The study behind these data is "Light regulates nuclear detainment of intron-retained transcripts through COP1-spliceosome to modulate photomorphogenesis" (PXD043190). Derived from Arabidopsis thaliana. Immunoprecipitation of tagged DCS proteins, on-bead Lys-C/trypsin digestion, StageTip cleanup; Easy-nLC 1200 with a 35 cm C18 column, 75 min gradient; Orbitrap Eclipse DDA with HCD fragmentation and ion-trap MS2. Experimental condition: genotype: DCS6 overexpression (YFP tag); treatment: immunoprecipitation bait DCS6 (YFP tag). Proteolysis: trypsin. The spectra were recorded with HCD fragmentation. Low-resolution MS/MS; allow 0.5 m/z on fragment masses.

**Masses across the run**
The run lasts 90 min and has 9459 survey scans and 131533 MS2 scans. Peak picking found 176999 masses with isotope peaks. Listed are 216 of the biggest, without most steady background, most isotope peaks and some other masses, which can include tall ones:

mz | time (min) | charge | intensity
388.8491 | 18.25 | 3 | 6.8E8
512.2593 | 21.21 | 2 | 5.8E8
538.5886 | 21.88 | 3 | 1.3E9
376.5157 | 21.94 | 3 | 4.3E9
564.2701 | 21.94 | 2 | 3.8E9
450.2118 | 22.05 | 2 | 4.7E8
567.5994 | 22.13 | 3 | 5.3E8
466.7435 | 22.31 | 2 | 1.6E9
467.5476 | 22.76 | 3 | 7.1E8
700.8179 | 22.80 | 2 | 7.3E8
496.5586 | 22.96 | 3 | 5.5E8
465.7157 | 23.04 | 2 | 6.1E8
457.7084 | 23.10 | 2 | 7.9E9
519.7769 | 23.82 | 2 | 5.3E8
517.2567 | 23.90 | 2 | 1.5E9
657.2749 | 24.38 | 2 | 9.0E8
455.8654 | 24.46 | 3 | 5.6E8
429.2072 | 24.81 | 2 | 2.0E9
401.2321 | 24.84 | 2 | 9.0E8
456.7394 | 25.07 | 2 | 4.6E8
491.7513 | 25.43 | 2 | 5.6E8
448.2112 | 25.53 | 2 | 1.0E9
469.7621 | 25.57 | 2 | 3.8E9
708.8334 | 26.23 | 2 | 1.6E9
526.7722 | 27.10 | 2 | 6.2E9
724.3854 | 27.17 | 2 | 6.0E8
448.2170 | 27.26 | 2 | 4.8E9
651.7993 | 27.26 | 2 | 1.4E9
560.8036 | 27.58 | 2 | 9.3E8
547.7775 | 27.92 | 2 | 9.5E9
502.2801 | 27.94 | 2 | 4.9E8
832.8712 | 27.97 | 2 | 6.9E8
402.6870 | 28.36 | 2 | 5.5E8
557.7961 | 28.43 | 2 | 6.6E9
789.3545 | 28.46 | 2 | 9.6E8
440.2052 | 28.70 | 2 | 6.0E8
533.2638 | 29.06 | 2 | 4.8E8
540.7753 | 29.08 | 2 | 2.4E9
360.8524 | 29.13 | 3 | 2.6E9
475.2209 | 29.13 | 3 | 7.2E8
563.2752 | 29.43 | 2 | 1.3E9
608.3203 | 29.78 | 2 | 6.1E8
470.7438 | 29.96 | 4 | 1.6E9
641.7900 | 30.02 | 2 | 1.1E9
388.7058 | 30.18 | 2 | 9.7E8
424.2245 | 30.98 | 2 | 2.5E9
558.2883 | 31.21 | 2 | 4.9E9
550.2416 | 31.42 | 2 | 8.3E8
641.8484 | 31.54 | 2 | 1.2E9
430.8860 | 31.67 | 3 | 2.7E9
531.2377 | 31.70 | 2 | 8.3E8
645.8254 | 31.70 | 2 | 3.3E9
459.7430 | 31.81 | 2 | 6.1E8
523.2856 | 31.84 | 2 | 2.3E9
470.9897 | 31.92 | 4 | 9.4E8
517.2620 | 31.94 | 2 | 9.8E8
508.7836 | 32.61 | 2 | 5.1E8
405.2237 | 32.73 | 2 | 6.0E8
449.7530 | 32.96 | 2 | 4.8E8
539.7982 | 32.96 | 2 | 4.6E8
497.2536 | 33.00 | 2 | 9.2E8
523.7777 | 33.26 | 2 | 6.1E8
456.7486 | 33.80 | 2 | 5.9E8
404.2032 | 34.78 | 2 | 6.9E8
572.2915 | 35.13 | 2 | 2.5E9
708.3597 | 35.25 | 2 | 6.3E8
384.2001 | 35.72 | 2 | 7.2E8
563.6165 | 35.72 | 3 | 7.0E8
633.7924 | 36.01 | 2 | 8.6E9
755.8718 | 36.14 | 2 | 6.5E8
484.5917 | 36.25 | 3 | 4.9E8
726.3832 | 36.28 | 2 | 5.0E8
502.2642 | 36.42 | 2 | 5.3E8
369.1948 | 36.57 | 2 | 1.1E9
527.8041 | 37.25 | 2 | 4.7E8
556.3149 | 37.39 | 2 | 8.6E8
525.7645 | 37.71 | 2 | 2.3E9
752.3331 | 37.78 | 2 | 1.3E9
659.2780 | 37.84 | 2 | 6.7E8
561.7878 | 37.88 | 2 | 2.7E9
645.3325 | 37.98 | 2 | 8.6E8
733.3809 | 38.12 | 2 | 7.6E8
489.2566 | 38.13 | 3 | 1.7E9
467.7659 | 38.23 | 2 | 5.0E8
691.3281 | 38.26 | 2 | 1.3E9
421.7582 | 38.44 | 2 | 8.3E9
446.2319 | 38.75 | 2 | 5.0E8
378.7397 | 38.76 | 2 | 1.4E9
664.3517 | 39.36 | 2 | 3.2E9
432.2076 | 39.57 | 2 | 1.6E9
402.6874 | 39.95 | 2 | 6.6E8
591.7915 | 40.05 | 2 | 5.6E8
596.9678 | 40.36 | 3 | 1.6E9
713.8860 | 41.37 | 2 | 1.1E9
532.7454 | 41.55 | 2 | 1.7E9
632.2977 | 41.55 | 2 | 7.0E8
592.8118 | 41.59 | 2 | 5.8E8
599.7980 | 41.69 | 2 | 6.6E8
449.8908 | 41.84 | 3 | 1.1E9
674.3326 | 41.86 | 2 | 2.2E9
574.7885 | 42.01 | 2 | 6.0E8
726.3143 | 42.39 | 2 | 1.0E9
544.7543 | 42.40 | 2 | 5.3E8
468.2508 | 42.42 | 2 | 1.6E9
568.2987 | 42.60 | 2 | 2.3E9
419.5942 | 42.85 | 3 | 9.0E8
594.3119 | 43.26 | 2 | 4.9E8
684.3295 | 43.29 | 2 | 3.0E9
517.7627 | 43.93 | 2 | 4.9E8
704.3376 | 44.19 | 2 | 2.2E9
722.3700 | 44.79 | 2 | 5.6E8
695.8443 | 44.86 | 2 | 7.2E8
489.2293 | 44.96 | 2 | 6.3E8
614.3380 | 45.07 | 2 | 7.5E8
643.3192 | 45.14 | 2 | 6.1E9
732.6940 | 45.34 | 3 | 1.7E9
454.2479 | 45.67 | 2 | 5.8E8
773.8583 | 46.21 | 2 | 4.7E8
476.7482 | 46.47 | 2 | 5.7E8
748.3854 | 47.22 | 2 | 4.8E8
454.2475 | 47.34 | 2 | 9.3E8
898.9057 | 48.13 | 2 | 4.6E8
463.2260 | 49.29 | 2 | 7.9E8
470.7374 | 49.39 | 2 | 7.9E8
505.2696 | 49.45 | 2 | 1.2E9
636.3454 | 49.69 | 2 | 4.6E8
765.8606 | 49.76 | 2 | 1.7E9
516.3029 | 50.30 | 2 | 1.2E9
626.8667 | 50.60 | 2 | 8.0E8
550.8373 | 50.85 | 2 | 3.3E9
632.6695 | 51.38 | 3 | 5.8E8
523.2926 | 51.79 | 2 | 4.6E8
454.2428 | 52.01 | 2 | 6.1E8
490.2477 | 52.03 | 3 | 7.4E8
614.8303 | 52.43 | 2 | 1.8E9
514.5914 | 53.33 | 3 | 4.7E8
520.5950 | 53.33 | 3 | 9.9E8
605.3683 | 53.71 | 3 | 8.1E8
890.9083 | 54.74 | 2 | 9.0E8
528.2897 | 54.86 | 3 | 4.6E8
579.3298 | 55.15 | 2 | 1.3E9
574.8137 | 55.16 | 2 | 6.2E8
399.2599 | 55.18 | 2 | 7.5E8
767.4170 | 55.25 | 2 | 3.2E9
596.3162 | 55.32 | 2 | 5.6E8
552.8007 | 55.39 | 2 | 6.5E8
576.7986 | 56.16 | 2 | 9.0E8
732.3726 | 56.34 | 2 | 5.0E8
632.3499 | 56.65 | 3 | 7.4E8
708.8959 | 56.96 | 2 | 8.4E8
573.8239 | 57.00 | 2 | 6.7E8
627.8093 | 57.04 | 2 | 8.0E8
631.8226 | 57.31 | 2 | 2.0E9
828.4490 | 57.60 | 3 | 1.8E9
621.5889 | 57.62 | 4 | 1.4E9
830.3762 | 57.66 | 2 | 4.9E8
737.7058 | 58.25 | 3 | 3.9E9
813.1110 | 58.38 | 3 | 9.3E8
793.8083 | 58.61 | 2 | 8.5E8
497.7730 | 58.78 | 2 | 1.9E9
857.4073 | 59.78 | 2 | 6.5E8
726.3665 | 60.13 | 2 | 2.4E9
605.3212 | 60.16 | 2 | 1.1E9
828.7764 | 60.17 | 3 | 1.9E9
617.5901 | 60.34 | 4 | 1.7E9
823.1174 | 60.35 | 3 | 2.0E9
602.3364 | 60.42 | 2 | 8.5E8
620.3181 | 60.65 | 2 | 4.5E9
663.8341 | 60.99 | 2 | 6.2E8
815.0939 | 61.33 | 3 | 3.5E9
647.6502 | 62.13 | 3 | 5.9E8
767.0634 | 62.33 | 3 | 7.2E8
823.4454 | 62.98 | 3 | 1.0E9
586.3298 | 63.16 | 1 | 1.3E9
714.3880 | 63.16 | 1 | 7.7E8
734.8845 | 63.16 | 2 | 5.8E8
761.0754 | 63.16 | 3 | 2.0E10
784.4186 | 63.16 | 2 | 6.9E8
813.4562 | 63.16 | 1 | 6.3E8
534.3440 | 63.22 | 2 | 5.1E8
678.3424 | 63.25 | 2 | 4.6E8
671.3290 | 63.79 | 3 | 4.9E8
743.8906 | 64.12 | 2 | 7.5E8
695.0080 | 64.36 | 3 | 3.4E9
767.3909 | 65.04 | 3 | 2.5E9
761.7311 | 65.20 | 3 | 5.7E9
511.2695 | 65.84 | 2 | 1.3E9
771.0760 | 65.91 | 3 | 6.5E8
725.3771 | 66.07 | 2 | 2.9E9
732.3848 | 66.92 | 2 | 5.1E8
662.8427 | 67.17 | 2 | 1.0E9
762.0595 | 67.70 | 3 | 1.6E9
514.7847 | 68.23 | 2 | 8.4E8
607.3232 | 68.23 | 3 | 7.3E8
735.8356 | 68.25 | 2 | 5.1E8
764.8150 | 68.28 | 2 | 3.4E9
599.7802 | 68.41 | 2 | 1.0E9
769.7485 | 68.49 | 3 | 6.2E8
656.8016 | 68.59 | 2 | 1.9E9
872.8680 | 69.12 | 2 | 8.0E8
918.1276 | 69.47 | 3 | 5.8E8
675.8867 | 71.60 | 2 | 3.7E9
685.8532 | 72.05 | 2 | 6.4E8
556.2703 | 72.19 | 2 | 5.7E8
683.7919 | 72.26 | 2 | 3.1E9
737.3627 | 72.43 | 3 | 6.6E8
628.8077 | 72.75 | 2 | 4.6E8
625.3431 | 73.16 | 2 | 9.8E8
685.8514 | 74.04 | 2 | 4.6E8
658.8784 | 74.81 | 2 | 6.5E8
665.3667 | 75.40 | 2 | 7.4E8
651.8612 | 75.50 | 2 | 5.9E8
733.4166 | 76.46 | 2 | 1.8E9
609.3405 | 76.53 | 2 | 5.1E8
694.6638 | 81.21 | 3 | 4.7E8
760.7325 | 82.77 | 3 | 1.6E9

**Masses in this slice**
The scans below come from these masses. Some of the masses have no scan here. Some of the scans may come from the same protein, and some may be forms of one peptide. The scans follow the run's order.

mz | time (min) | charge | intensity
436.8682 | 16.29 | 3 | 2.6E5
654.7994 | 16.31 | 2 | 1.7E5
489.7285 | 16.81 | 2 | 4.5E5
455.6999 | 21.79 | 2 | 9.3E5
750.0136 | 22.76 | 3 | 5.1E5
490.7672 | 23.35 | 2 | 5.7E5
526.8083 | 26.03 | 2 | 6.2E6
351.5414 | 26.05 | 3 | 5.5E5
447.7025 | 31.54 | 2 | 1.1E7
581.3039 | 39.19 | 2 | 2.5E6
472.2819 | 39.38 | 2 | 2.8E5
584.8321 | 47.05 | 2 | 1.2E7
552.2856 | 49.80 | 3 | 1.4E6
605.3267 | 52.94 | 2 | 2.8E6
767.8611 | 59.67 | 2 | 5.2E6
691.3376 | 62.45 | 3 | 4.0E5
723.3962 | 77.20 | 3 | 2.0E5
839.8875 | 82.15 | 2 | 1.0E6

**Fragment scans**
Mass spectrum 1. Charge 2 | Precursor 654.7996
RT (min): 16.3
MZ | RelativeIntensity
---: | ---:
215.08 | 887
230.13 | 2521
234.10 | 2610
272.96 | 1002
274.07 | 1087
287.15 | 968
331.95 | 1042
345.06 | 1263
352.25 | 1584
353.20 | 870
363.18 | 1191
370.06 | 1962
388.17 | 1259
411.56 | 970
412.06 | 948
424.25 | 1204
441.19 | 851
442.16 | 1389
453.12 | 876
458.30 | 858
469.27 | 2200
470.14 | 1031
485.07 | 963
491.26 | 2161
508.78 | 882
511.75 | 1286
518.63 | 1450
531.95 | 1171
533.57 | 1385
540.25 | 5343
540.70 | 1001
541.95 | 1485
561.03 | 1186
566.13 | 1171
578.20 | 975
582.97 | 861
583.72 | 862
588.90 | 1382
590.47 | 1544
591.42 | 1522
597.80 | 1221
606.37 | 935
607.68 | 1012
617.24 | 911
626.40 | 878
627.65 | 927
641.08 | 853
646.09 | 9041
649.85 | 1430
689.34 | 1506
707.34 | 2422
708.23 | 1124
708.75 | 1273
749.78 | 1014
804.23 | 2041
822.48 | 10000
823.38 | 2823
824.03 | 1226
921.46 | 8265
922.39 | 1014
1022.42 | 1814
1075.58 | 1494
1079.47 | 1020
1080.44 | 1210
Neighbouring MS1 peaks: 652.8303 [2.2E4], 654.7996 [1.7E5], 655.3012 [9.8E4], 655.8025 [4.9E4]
Leading candidate: GGDGTVDTDKESK
Estimated confidence: 0.99
Protein: Coatomer subunit gamma (At4g34450, Q0WW26)
Annotated peaks:
822.48	y_7
646.09	parent-H2O^2
921.46	y_8
540.25	y_10^2
823.38	y_7 13C
234.10	y_2
230.13	b_3
707.34	y_6
469.27	b_6-H2O
491.26	y_4
370.06	b_5-H2O
1022.42	y_9
1075.58	b_11
388.17	b_5
597.80	y_11^2
363.18	y_3
708.23	y_6 13C
1079.47	y_10
922.39	y_8 13C
287.15	b_4
606.37	y_5
626.40	y_12^2

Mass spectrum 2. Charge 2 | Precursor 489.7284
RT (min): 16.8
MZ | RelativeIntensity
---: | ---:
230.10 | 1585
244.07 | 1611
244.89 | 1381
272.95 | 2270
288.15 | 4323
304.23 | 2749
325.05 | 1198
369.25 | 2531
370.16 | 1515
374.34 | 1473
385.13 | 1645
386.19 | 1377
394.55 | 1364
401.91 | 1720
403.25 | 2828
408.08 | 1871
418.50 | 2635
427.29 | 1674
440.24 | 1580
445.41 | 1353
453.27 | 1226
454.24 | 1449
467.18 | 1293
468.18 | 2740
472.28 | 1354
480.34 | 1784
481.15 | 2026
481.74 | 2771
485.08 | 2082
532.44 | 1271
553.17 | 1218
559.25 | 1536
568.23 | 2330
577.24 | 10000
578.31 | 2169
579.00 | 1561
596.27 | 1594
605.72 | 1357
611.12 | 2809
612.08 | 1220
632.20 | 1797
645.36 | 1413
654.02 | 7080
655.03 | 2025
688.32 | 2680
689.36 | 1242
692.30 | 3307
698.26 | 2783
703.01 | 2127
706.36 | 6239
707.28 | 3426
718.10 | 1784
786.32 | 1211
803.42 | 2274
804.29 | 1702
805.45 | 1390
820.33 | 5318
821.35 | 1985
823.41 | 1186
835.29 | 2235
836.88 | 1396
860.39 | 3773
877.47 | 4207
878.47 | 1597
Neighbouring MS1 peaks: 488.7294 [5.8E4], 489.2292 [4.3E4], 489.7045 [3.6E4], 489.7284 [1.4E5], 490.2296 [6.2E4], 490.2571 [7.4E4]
Leading candidate: TGNESSVER
Estimated confidence: 0.95
Protein: Coatomer subunit gamma (At4g34450, Q0WW26)
Annotated peaks:
577.24	y_5
706.36	y_6
820.33	y_7
877.47	y_8
707.28	y_6 13C
403.25	y_3
304.23	y_2
272.95	b_3
578.31	y_5 13C
821.35	y_7 13C
385.13	b_4-NH3 or y_3-H2O
878.47	y_8 13C
559.25	b_6-NH3 or y_5-H2O
472.28	b_5-NH3 or y_4-H2O
786.32	b_8-H2O

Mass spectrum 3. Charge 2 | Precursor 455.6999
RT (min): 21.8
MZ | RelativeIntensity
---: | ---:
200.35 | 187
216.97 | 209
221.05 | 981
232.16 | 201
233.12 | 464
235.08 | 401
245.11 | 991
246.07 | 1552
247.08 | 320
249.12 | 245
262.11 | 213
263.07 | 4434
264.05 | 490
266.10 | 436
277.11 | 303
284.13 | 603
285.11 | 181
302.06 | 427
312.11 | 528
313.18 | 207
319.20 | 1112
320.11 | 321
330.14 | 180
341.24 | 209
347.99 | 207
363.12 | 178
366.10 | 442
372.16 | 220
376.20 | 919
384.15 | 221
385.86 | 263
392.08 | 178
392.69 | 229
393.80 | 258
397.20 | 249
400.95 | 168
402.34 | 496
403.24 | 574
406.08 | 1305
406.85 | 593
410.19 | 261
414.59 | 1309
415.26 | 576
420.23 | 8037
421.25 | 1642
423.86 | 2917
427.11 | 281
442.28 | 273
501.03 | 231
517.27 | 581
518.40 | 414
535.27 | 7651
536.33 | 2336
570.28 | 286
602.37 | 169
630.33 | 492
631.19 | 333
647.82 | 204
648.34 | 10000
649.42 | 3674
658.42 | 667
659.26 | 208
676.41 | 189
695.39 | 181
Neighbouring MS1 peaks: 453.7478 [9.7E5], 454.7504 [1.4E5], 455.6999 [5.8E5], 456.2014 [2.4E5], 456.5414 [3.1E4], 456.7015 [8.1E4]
Leading candidate: DM[+15.9949]LDTGSR
Estimated confidence: 0.99
Protein: hypothetical protein (AXX17_At3g48390, A0A384LEC5)
Annotated peaks:
648.34	y_6
420.23	y_4
535.27	y_5
263.07	b_2
649.42	y_6 13C
536.33	y_5 13C
421.25	y_4 13C
246.07	b_2-NH3
319.20	y_3
245.11	b_2-H2O or y_2-NH3
376.20	b_3
517.27	y_5-H2O
403.24	y_4-NH3
630.33	y_6-H2O
235.08	a_2
262.11	y_2

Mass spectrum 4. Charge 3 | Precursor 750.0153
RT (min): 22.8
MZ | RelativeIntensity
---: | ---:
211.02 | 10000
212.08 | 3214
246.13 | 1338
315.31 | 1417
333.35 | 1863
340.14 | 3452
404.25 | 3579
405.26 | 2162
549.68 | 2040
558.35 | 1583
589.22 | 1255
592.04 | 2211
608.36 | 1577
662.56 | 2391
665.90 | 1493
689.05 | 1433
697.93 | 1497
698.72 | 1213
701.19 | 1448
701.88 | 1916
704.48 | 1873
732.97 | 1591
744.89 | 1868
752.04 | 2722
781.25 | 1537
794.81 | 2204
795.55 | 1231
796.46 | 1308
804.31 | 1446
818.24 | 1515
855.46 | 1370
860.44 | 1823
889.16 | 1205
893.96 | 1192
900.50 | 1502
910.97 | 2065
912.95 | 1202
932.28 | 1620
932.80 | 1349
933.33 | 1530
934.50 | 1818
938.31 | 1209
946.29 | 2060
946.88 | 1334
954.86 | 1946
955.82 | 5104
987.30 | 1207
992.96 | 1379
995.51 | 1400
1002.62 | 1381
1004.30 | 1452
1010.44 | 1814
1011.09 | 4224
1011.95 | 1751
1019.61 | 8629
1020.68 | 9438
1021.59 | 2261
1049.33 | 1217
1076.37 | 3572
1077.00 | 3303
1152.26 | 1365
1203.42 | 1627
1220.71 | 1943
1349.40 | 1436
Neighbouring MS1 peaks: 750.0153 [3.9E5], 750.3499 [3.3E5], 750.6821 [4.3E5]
Leading candidate: PLESSEKEQSNSNNDNAASVK
Estimated confidence: 0.99
Protein: Protein IQ-DOMAIN 2 (IQD2, Q93ZH7)
Annotated peaks:
211.02	b_2
1019.61	y_10 or y_19^2
404.25	y_4
1076.37	y_20^2
340.14	b_3
1220.71	y_12
704.48	y_7
333.35	y_3
558.35	b_10^2 or y_11-H2O^2
608.36	y_17^3
900.50	b_8
315.31	y_3-H2O
246.13	y_2

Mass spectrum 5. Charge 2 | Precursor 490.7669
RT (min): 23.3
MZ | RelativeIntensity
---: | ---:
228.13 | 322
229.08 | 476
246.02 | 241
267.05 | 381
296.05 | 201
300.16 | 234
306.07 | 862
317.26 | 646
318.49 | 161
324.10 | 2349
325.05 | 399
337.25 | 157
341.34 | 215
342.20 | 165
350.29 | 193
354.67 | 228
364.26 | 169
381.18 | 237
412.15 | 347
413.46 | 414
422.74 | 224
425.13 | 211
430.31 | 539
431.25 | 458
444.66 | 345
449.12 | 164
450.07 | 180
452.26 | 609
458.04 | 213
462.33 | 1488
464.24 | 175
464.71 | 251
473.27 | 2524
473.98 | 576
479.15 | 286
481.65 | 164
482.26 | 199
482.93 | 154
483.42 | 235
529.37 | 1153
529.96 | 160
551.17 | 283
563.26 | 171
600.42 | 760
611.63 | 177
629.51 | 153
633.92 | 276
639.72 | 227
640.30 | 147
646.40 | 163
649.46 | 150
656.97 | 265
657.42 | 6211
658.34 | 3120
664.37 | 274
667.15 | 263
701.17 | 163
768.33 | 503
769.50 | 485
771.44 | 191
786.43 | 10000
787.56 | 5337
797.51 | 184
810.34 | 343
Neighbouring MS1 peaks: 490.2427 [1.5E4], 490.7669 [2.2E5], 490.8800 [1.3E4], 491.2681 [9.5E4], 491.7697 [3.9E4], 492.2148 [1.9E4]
Leading candidate: GHEGAVLAAR
Estimated confidence: 0.99
Protein: Similarity to unknown protein (Q9FGG0)
Annotated peaks:
786.43	y_8
657.42	y_7
787.56	y_8 13C
658.34	y_7 13C
324.10	b_3
462.33	y_9^2
529.37	y_5
306.07	b_3-H2O
600.42	y_6
317.26	y_3
452.26	b_5
430.31	y_4
228.13	y_2-H2O
664.37	b_7
381.18	b_4
300.16	y_3-NH3

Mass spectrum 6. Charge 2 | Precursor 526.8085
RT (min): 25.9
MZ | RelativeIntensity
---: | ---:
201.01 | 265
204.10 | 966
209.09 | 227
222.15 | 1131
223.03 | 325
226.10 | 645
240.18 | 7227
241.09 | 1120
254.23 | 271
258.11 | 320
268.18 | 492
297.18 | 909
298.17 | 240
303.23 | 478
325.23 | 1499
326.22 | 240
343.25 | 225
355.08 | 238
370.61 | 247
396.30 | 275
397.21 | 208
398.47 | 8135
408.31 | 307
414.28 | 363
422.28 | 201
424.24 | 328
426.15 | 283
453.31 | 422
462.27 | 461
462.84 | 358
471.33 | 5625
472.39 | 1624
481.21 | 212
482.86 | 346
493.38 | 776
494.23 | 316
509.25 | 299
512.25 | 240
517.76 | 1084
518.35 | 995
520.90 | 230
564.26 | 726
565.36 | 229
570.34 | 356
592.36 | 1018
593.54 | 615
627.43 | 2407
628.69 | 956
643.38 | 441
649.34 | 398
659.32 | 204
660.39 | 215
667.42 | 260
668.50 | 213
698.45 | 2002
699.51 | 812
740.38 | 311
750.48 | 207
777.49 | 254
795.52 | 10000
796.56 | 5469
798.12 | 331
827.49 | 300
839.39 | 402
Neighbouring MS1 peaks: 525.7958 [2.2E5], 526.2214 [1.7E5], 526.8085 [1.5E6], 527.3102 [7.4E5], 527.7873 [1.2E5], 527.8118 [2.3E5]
Leading candidate: EKPAGVPAVGK
Estimated confidence: 0.99
Protein: Coatomer subunit gamma (At4g34450, Q0WW26)
Annotated peaks:
795.52	y_9
398.47	y_9^2
240.18	b_2-H2O
471.33	y_5
796.56	y_9 13C
627.43	y_7
698.45	y_8
472.39	y_5 13C
517.76	parent-H2O^2
204.10	y_2
699.51	y_8 13C
564.26	b_6-H2O
303.23	y_3
570.34	y_6
258.11	b_2
408.31	b_4-H2O
750.48	b_8

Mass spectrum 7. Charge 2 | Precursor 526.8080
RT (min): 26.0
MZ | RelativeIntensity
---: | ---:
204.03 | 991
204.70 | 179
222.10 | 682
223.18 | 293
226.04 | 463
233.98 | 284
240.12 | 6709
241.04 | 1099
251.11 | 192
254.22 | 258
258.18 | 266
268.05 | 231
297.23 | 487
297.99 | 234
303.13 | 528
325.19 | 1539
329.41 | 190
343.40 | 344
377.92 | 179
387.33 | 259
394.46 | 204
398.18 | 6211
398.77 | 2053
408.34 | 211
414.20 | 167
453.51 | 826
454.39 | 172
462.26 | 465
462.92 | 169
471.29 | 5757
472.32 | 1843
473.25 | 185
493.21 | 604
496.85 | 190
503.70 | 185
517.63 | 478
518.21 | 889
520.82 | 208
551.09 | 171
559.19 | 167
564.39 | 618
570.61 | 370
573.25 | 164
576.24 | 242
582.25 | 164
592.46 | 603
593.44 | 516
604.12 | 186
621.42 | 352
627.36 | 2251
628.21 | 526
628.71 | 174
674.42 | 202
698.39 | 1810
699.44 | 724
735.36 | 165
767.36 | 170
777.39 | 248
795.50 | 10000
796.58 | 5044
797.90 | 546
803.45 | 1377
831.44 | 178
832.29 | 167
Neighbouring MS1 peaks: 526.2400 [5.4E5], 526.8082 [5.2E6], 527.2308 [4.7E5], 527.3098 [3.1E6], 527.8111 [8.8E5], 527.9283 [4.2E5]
The same precursor as scan 6 and at about the same time. The peaks in common include that scan's b_2, y_2, y_3, y_5, y_7, y_8 and y_9.
Leading candidate: EKPAGVPAVGK
Estimated confidence: 0.99
Protein: Coatomer subunit gamma (At4g34450, Q0WW26)
Annotated peaks:
795.50	y_9
240.12	b_2-H2O
398.18	y_9^2 or a_4
471.29	y_5
796.58	y_9 13C
627.36	y_7
472.32	y_5 13C
698.39	y_8
204.03	y_2
699.44	y_8 13C
564.39	b_6-H2O
303.13	y_3
628.21	y_7 13C
462.26	y_10^2
258.18	b_2
777.39	y_9-H2O
408.34	b_4-H2O

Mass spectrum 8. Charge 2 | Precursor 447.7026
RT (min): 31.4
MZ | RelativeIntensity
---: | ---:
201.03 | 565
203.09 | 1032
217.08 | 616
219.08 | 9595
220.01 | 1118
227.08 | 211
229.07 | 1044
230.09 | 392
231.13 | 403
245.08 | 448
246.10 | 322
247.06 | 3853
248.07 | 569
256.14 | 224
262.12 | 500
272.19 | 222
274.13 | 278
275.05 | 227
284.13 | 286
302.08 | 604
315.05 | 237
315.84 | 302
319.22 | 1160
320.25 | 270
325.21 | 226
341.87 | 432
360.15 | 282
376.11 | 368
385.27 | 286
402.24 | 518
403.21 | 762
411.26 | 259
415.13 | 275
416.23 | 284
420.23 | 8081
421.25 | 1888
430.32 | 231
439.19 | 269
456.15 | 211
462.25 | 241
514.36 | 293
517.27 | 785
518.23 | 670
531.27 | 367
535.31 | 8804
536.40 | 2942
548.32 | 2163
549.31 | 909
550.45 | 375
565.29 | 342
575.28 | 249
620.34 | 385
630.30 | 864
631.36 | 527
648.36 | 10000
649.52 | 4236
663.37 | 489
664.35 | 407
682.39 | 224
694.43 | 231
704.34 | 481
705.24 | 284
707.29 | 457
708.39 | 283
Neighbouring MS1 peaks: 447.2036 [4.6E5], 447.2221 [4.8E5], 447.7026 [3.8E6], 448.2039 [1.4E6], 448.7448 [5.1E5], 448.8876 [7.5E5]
Against scan 3, this peptide measures about 15.99 Da lighter. Recurring here: scan 3's y_2, y_3, y_4, y_5 and y_6. Shifted by that mass: scan 3's b_2 to 247.06, b_3 to 360.15.
Leading candidate: DMLDTGSR
Estimated confidence: 0.99
Protein: hypothetical protein (AXX17_At3g48390, A0A384LEC5)
Annotated peaks:
648.36	y_6
219.08	a_2
535.31	y_5
420.23	y_4
649.52	y_6 13C
247.06	b_2
536.40	y_5 13C
548.32	a_5
421.25	y_4 13C
319.22	y_3
229.07	b_2-H2O
630.30	y_6-H2O
517.27	y_5-H2O
403.21	y_4-NH3
402.24	y_4-H2O
262.12	y_2
360.15	b_3

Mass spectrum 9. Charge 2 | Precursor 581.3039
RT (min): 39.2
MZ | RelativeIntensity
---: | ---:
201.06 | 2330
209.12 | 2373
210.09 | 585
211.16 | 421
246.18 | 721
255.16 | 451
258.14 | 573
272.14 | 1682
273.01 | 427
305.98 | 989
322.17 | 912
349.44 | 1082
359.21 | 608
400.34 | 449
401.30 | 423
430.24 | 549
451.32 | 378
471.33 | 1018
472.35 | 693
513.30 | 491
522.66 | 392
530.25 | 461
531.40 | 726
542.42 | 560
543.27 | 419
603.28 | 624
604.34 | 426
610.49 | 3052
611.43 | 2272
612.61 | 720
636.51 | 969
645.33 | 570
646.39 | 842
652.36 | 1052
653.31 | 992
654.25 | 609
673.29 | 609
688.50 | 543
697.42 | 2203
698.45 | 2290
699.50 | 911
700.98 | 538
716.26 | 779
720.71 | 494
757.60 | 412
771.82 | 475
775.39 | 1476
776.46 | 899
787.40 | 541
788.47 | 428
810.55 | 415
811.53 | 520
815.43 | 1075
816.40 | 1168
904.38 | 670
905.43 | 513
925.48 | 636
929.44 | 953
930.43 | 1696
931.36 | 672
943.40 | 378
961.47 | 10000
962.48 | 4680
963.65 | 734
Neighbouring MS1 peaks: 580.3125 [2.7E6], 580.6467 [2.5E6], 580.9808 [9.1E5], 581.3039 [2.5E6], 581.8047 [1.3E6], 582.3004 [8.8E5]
Leading candidate: SIGEEDTALVK
Estimated confidence: 0.99
Protein: Protein VACUOLELESS1 (VCL1, Q93VQ0)
Annotated peaks:
961.47	y_9
962.48	y_9 13C
201.06	b_2
775.39	y_7
776.46	y_7 13C
646.39	y_6
531.40	y_5
246.18	y_2
904.38	y_8
603.28	a_6
258.14	b_3
430.24	y_4
513.30	y_5-H2O
943.40	y_9-H2O

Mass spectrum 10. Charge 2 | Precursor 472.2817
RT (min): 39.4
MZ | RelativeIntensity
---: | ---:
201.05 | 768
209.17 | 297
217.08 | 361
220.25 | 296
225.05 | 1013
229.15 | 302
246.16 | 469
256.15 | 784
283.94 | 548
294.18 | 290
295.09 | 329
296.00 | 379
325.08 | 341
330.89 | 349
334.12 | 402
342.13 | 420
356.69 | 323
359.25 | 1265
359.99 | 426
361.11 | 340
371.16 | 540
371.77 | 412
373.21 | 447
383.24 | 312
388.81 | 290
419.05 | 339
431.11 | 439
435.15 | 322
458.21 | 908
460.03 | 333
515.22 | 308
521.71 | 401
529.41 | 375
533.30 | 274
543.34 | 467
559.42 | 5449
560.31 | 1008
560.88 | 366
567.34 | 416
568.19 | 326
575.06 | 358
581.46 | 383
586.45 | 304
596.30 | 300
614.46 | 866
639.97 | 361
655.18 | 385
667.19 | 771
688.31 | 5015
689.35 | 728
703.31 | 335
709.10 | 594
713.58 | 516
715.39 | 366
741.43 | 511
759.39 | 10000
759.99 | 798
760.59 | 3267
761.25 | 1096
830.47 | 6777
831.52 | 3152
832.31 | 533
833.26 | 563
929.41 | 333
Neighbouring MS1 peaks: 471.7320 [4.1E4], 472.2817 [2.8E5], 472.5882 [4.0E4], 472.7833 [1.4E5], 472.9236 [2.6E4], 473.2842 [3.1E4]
Leading candidate: IAAETVLAR
Estimated confidence: 0.99
Protein: Probable 3'(2'),5'-bisphosphate nucleotidase 3 (SAL3, Q8GY63)
Annotated peaks:
759.39	y_7
830.47	y_8
559.42	y_5
688.31	y_6
831.52	y_8 13C
359.25	y_3
560.31	y_5 13C
458.21	y_4
256.15	b_3
689.35	y_6 13C
246.16	y_2
567.34	b_6-H2O
229.15	y_2-NH3

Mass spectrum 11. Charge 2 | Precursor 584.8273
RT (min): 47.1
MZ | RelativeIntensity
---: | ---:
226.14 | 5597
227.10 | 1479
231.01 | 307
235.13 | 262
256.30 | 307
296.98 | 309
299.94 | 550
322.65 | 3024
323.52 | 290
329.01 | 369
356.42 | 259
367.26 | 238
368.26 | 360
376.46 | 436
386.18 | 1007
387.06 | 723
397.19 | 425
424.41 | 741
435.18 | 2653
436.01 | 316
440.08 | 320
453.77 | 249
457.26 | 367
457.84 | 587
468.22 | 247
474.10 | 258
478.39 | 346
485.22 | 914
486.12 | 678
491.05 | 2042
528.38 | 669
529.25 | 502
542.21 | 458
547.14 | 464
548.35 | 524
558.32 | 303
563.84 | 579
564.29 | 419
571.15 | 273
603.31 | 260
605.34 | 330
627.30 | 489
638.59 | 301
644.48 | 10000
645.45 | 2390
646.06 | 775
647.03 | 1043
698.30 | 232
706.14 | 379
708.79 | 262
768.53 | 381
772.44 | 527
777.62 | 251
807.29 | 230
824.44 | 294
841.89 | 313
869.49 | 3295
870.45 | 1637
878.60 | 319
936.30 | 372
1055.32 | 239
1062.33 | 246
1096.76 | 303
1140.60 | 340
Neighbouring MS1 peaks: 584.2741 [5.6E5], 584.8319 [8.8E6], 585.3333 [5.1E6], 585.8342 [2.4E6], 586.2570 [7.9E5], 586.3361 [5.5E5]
Leading candidate: LGEPKPPQFR
Estimated confidence: 0.99
Protein: Cullin-1 (AT9943_LOCUS14653, A0A7G2EVP4)
Annotated peaks:
644.48	y_5
869.49	y_7
322.65	y_5^2
435.18	y_7^2
645.45	y_5 13C
491.05	y_8-H2O^2
870.45	y_7 13C
772.44	y_6
627.30	y_5-NH3
397.19	b_4
605.34	b_6-NH3

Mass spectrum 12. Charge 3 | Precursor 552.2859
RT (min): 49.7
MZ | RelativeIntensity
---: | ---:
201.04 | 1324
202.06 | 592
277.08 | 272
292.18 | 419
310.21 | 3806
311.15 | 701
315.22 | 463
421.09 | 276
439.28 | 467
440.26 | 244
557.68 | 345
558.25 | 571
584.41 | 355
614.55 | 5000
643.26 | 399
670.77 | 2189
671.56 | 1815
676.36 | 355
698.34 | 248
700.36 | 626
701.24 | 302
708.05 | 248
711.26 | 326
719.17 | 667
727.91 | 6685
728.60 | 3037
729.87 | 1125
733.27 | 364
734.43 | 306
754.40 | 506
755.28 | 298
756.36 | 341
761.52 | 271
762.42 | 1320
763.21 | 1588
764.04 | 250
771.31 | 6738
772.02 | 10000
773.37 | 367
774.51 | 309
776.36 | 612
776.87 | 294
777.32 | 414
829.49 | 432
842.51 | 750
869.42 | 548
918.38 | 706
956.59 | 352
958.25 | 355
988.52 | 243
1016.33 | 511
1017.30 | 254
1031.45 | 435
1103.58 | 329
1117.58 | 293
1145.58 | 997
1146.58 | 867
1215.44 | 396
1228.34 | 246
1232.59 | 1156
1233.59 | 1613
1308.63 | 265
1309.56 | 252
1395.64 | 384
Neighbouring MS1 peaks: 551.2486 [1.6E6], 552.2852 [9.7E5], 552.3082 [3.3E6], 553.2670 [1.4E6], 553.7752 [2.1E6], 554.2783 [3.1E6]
Leading candidate: LSNILREEGGFEYK
Estimated confidence: 0.99
Protein: Coatomer subunit gamma (At4g34450, Q0WW26)
Annotated peaks:
771.31	y_13^2
727.91	y_12^2
614.55	y_10^2
310.21	y_2
670.77	y_11^2
763.21	y_13-NH3^2
201.04	b_2
762.42	y_13-H2O^2
700.36	y_6
439.28	y_3
315.22	b_3
829.49	y_7
292.18	y_2-H2O
643.26	y_5
701.24	y_6 13C

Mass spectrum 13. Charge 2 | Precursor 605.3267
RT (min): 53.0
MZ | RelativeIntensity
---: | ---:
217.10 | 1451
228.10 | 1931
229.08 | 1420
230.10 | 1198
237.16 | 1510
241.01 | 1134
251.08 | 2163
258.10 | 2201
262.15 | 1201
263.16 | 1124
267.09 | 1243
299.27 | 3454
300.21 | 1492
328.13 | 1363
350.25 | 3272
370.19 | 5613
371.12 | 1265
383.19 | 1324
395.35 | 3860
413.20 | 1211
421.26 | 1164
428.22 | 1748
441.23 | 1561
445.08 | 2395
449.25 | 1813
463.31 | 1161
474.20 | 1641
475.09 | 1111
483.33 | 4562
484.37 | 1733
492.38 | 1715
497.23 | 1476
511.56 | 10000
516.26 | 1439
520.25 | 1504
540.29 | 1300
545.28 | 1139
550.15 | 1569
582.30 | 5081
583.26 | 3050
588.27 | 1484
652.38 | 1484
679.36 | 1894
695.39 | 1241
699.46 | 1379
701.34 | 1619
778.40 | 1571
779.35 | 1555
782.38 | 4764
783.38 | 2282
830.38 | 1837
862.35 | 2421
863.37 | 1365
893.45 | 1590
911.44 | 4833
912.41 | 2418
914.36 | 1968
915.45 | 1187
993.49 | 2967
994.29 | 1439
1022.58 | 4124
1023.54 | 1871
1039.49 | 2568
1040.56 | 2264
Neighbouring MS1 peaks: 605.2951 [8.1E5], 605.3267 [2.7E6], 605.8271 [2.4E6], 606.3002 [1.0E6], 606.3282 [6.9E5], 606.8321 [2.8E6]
Leading candidate: AVQESLVLHVD
Estimated confidence: 0.99
Protein: Serine/arginine-rich splicing factor SR45 (SR45, Q9SEE9)
Annotated peaks:
370.19	y_3
582.30	y_5
911.44	y_8
782.38	y_7
483.33	y_4
299.27	b_3
1039.49	y_9
912.41	y_8 13C
783.38	y_7 13C
428.22	b_4
484.37	y_4 13C
893.45	y_8-H2O
520.25	y_9^2
497.23	b_5-H2O
371.12	y_3 13C
695.39	y_6

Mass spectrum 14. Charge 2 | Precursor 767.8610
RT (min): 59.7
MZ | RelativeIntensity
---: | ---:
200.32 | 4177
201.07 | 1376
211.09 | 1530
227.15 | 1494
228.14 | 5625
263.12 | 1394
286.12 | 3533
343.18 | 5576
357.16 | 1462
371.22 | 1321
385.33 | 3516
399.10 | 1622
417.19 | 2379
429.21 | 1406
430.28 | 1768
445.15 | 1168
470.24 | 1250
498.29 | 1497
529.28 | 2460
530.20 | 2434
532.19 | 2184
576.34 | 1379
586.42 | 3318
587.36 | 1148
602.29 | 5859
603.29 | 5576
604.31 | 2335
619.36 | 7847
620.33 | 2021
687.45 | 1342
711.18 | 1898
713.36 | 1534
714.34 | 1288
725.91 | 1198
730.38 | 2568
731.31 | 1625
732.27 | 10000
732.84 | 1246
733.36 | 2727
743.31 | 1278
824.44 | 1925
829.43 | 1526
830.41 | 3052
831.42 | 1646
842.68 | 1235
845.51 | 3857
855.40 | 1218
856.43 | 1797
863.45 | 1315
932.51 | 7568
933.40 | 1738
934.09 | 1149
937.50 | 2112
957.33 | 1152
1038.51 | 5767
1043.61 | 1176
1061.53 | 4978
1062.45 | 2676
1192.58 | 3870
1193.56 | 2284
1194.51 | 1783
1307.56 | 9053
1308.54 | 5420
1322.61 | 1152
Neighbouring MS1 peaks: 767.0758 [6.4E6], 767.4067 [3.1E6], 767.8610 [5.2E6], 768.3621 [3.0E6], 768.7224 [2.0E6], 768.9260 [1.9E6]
Leading candidate: NIDMESLISDQNR
Estimated confidence: 0.99
Protein: Coatomer subunit gamma (At4g34450, Q0WW26)
Annotated peaks:
732.27	y_6
1307.56	y_11
619.36	y_5
932.51	y_8
602.29	y_5-NH3
228.14	b_2
343.18	b_3
1308.54	y_11 13C
1061.53	y_9
1192.58	y_10
845.51	y_7
1062.45	y_9 13C
417.19	y_3
1193.56	y_10 13C
532.19	y_4
620.33	y_5 13C
933.40	y_8 13C
211.09	b_2-NH3

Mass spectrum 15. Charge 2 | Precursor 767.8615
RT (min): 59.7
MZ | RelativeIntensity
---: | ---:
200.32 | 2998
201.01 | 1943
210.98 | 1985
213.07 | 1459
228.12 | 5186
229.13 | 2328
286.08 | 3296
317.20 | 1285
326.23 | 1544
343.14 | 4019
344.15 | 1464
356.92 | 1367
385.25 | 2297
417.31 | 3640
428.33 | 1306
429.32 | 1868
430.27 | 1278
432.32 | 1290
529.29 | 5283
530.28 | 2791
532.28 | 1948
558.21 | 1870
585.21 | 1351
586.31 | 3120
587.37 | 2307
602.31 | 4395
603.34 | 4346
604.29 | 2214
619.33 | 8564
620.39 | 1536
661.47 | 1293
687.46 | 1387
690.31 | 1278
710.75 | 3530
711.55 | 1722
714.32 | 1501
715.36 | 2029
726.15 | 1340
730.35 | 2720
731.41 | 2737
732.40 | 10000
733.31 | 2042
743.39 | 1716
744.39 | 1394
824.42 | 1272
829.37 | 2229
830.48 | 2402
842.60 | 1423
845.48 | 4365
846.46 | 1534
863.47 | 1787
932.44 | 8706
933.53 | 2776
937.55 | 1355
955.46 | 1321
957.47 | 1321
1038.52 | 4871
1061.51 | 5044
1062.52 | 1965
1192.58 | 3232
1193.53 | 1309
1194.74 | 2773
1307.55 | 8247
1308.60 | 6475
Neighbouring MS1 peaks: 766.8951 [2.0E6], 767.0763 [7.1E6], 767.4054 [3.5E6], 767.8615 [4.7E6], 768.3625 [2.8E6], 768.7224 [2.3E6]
The same precursor as scan 14 and at about the same time. Shared peaks include scan 14's y_4, y_5, y_6, y_7, y_8, y_9, y_10 and y_11.
Leading candidate: NIDMESLISDQNR
Estimated confidence: 0.99
Protein: Coatomer subunit gamma (At4g34450, Q0WW26)
Annotated peaks:
732.40	y_6
932.44	y_8
619.33	y_5
1307.55	y_11
1308.60	y_11 13C
228.12	b_2
1061.51	y_9
602.31	y_5-NH3
845.48	y_7
343.14	b_3
417.31	y_3
710.75	y_12^2
1192.58	y_10
586.31	b_5-NH3
933.53	y_8 13C
733.31	y_6 13C
715.36	y_6-NH3
1062.52	y_9 13C
532.28	y_4
326.23	b_3-NH3
620.39	y_5 13C
846.46	y_7 13C
714.32	y_6-H2O
585.21	b_5-H2O
1193.53	y_10 13C
690.31	b_6

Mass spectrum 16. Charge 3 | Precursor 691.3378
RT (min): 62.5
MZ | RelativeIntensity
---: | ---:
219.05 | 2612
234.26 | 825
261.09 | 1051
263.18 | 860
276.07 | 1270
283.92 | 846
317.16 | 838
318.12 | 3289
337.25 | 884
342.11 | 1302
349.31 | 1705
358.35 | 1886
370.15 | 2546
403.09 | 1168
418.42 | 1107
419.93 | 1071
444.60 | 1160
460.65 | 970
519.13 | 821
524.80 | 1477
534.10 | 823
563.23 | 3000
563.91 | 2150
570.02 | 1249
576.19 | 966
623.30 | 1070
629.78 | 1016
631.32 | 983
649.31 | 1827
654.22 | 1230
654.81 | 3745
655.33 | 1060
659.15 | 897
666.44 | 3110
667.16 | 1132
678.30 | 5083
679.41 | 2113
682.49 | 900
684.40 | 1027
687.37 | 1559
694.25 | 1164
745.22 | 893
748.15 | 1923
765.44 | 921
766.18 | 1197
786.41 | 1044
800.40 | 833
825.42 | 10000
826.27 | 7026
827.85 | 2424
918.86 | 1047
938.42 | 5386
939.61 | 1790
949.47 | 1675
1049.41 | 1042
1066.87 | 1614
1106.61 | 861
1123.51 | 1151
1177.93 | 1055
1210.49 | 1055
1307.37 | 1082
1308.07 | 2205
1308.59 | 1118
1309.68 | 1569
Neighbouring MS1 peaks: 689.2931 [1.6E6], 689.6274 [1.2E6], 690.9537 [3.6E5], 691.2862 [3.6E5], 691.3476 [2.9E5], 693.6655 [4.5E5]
Leading candidate: ANYVAM[+15.9949]VPSGQIFDSSLEK
Estimated confidence: 0.99
Protein: Peptidyl-prolyl cis-trans isomerase FKBP16-3, chloroplastic (FKBP16-3, O22870)
Annotated peaks:
825.42	y_7
938.42	y_8
678.30	y_6
654.81	y_12^2
666.44	b_6
563.23	y_5
679.41	y_6 13C
649.31	b_6-NH3
939.61	y_8 13C
349.31	b_3
949.47	b_9
276.07	y_2
1123.51	y_10
1210.49	y_11
765.44	b_7
534.10	y_9^2
519.13	b_5

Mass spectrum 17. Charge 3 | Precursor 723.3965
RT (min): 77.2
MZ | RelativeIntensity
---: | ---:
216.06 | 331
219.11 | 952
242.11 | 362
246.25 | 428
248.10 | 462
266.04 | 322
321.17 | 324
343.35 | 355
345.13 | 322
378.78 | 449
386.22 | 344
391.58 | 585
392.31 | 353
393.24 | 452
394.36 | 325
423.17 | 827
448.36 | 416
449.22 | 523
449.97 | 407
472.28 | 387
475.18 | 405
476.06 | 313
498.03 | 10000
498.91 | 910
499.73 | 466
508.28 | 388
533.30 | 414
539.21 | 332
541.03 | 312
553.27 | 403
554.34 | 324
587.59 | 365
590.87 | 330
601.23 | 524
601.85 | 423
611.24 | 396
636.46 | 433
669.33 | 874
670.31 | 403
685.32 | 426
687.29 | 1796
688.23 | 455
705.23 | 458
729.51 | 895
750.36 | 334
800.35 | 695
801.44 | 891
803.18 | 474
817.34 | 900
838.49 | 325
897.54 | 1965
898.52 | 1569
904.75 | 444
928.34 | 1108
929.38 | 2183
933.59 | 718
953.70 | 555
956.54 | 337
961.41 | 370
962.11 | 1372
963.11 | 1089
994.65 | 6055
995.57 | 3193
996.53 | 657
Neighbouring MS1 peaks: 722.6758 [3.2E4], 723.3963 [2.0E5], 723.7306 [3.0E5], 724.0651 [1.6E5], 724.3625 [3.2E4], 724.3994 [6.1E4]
Leading candidate: VFPPLDYTLQPPAQELIAR
Estimated confidence: 0.99
Protein: Auxin response factor 8 (ARF8, Q9FGV1)
Annotated peaks:
498.03	y_9^2
994.65	y_9
995.57	y_9 13C
897.54	y_8
219.11	a_2
729.51	y_6
669.33	b_6
423.17	b_4-H2O
933.59	b_8
800.35	y_7
246.25	y_2
670.31	b_6 13C
472.28	y_4

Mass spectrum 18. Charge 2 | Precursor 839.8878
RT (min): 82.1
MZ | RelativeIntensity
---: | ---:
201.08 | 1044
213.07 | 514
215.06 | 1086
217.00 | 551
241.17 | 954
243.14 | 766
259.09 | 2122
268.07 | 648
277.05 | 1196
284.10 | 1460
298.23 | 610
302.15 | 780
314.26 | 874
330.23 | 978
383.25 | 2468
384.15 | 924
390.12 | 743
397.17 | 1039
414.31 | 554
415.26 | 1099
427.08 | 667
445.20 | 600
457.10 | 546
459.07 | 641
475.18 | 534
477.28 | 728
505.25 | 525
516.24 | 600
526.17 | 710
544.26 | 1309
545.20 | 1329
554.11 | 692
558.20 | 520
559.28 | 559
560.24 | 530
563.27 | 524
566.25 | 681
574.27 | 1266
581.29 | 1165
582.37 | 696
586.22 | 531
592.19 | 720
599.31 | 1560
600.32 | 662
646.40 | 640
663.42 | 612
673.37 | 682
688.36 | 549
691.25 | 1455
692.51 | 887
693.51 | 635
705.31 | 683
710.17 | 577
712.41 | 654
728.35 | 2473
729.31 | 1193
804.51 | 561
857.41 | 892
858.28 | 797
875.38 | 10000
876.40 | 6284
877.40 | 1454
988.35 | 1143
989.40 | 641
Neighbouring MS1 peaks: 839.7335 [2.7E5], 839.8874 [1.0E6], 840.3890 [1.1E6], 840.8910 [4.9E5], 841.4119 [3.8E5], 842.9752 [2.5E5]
Leading candidate: DVSLEFIPGLDSEEE
Estimated confidence: 0.99
Protein: Peptidyl-prolyl cis-trans isomerase FKBP16-3, chloroplastic (FKBP16-3, O22870)
Annotated peaks:
875.38	y_8
876.40	y_8 13C
259.09	y_2-H2O
284.10	b_3-H2O
691.25	b_6
544.26	b_5
277.05	y_2
988.35	y_9
415.26	b_4
215.06	b_2
397.17	b_4-H2O
857.41	y_8-H2O
302.15	b_3
526.17	b_5-H2O
673.37	b_6-H2O
989.40	y_9 13C
516.24	a_5
804.51	b_7
475.18	y_4-H2O

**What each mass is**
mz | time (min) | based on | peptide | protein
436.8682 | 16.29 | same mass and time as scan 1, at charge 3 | GGDGTVDTDKESK | At4g34450
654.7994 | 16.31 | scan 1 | GGDGTVDTDKESK | At4g34450
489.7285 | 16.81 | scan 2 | TGNESSVER | At4g34450
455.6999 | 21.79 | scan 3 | DM[+15.9949]LDTGSR | hypothetical protein (A0A384LEC5)
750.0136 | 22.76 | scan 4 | PLESSEKEQSNSNNDNAASVK | IQD2
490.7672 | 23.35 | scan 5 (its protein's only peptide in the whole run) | GHEGAVLAAR | Similarity to unknown protein (Q9FGG0) (rests on one peptide)
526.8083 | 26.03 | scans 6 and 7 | EKPAGVPAVGK | At4g34450
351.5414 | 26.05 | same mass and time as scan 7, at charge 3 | EKPAGVPAVGK | At4g34450
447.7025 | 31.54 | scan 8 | DMLDTGSR | hypothetical protein (A0A384LEC5)
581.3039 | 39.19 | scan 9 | SIGEEDTALVK | VCL1
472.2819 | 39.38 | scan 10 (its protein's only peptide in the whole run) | IAAETVLAR | SAL3 (rests on one peptide)
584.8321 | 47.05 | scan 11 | LGEPKPPQFR | Cullin-1 (A0A7G2EVP4)
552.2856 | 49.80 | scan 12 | LSNILREEGGFEYK | At4g34450
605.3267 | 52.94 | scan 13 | AVQESLVLHVD | SR45
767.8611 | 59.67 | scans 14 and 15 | NIDMESLISDQNR | At4g34450
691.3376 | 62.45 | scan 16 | ANYVAM[+15.9949]VPSGQIFDSSLEK | FKBP16-3
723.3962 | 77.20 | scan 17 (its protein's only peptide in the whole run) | VFPPLDYTLQPPAQELIAR | ARF8 (rests on one peptide)
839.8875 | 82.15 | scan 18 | DVSLEFIPGLDSEEE | FKBP16-3

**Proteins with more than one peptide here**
- Scans 1, 2, 6, 7, 12, 14 and 15: 5 peptides of Coatomer subunit gamma (At4g34450, Q0WW26). These scans cover residues 331-343, 356-364, 406-419, 541-553 and 721-731 of its 886 residues.
- Scans 16 and 18: 2 peptides of Peptidyl-prolyl cis-trans isomerase FKBP16-3, chloroplastic (FKBP16-3, O22870). These scans cover residues 129-147 and 209-223 of its 223 residues.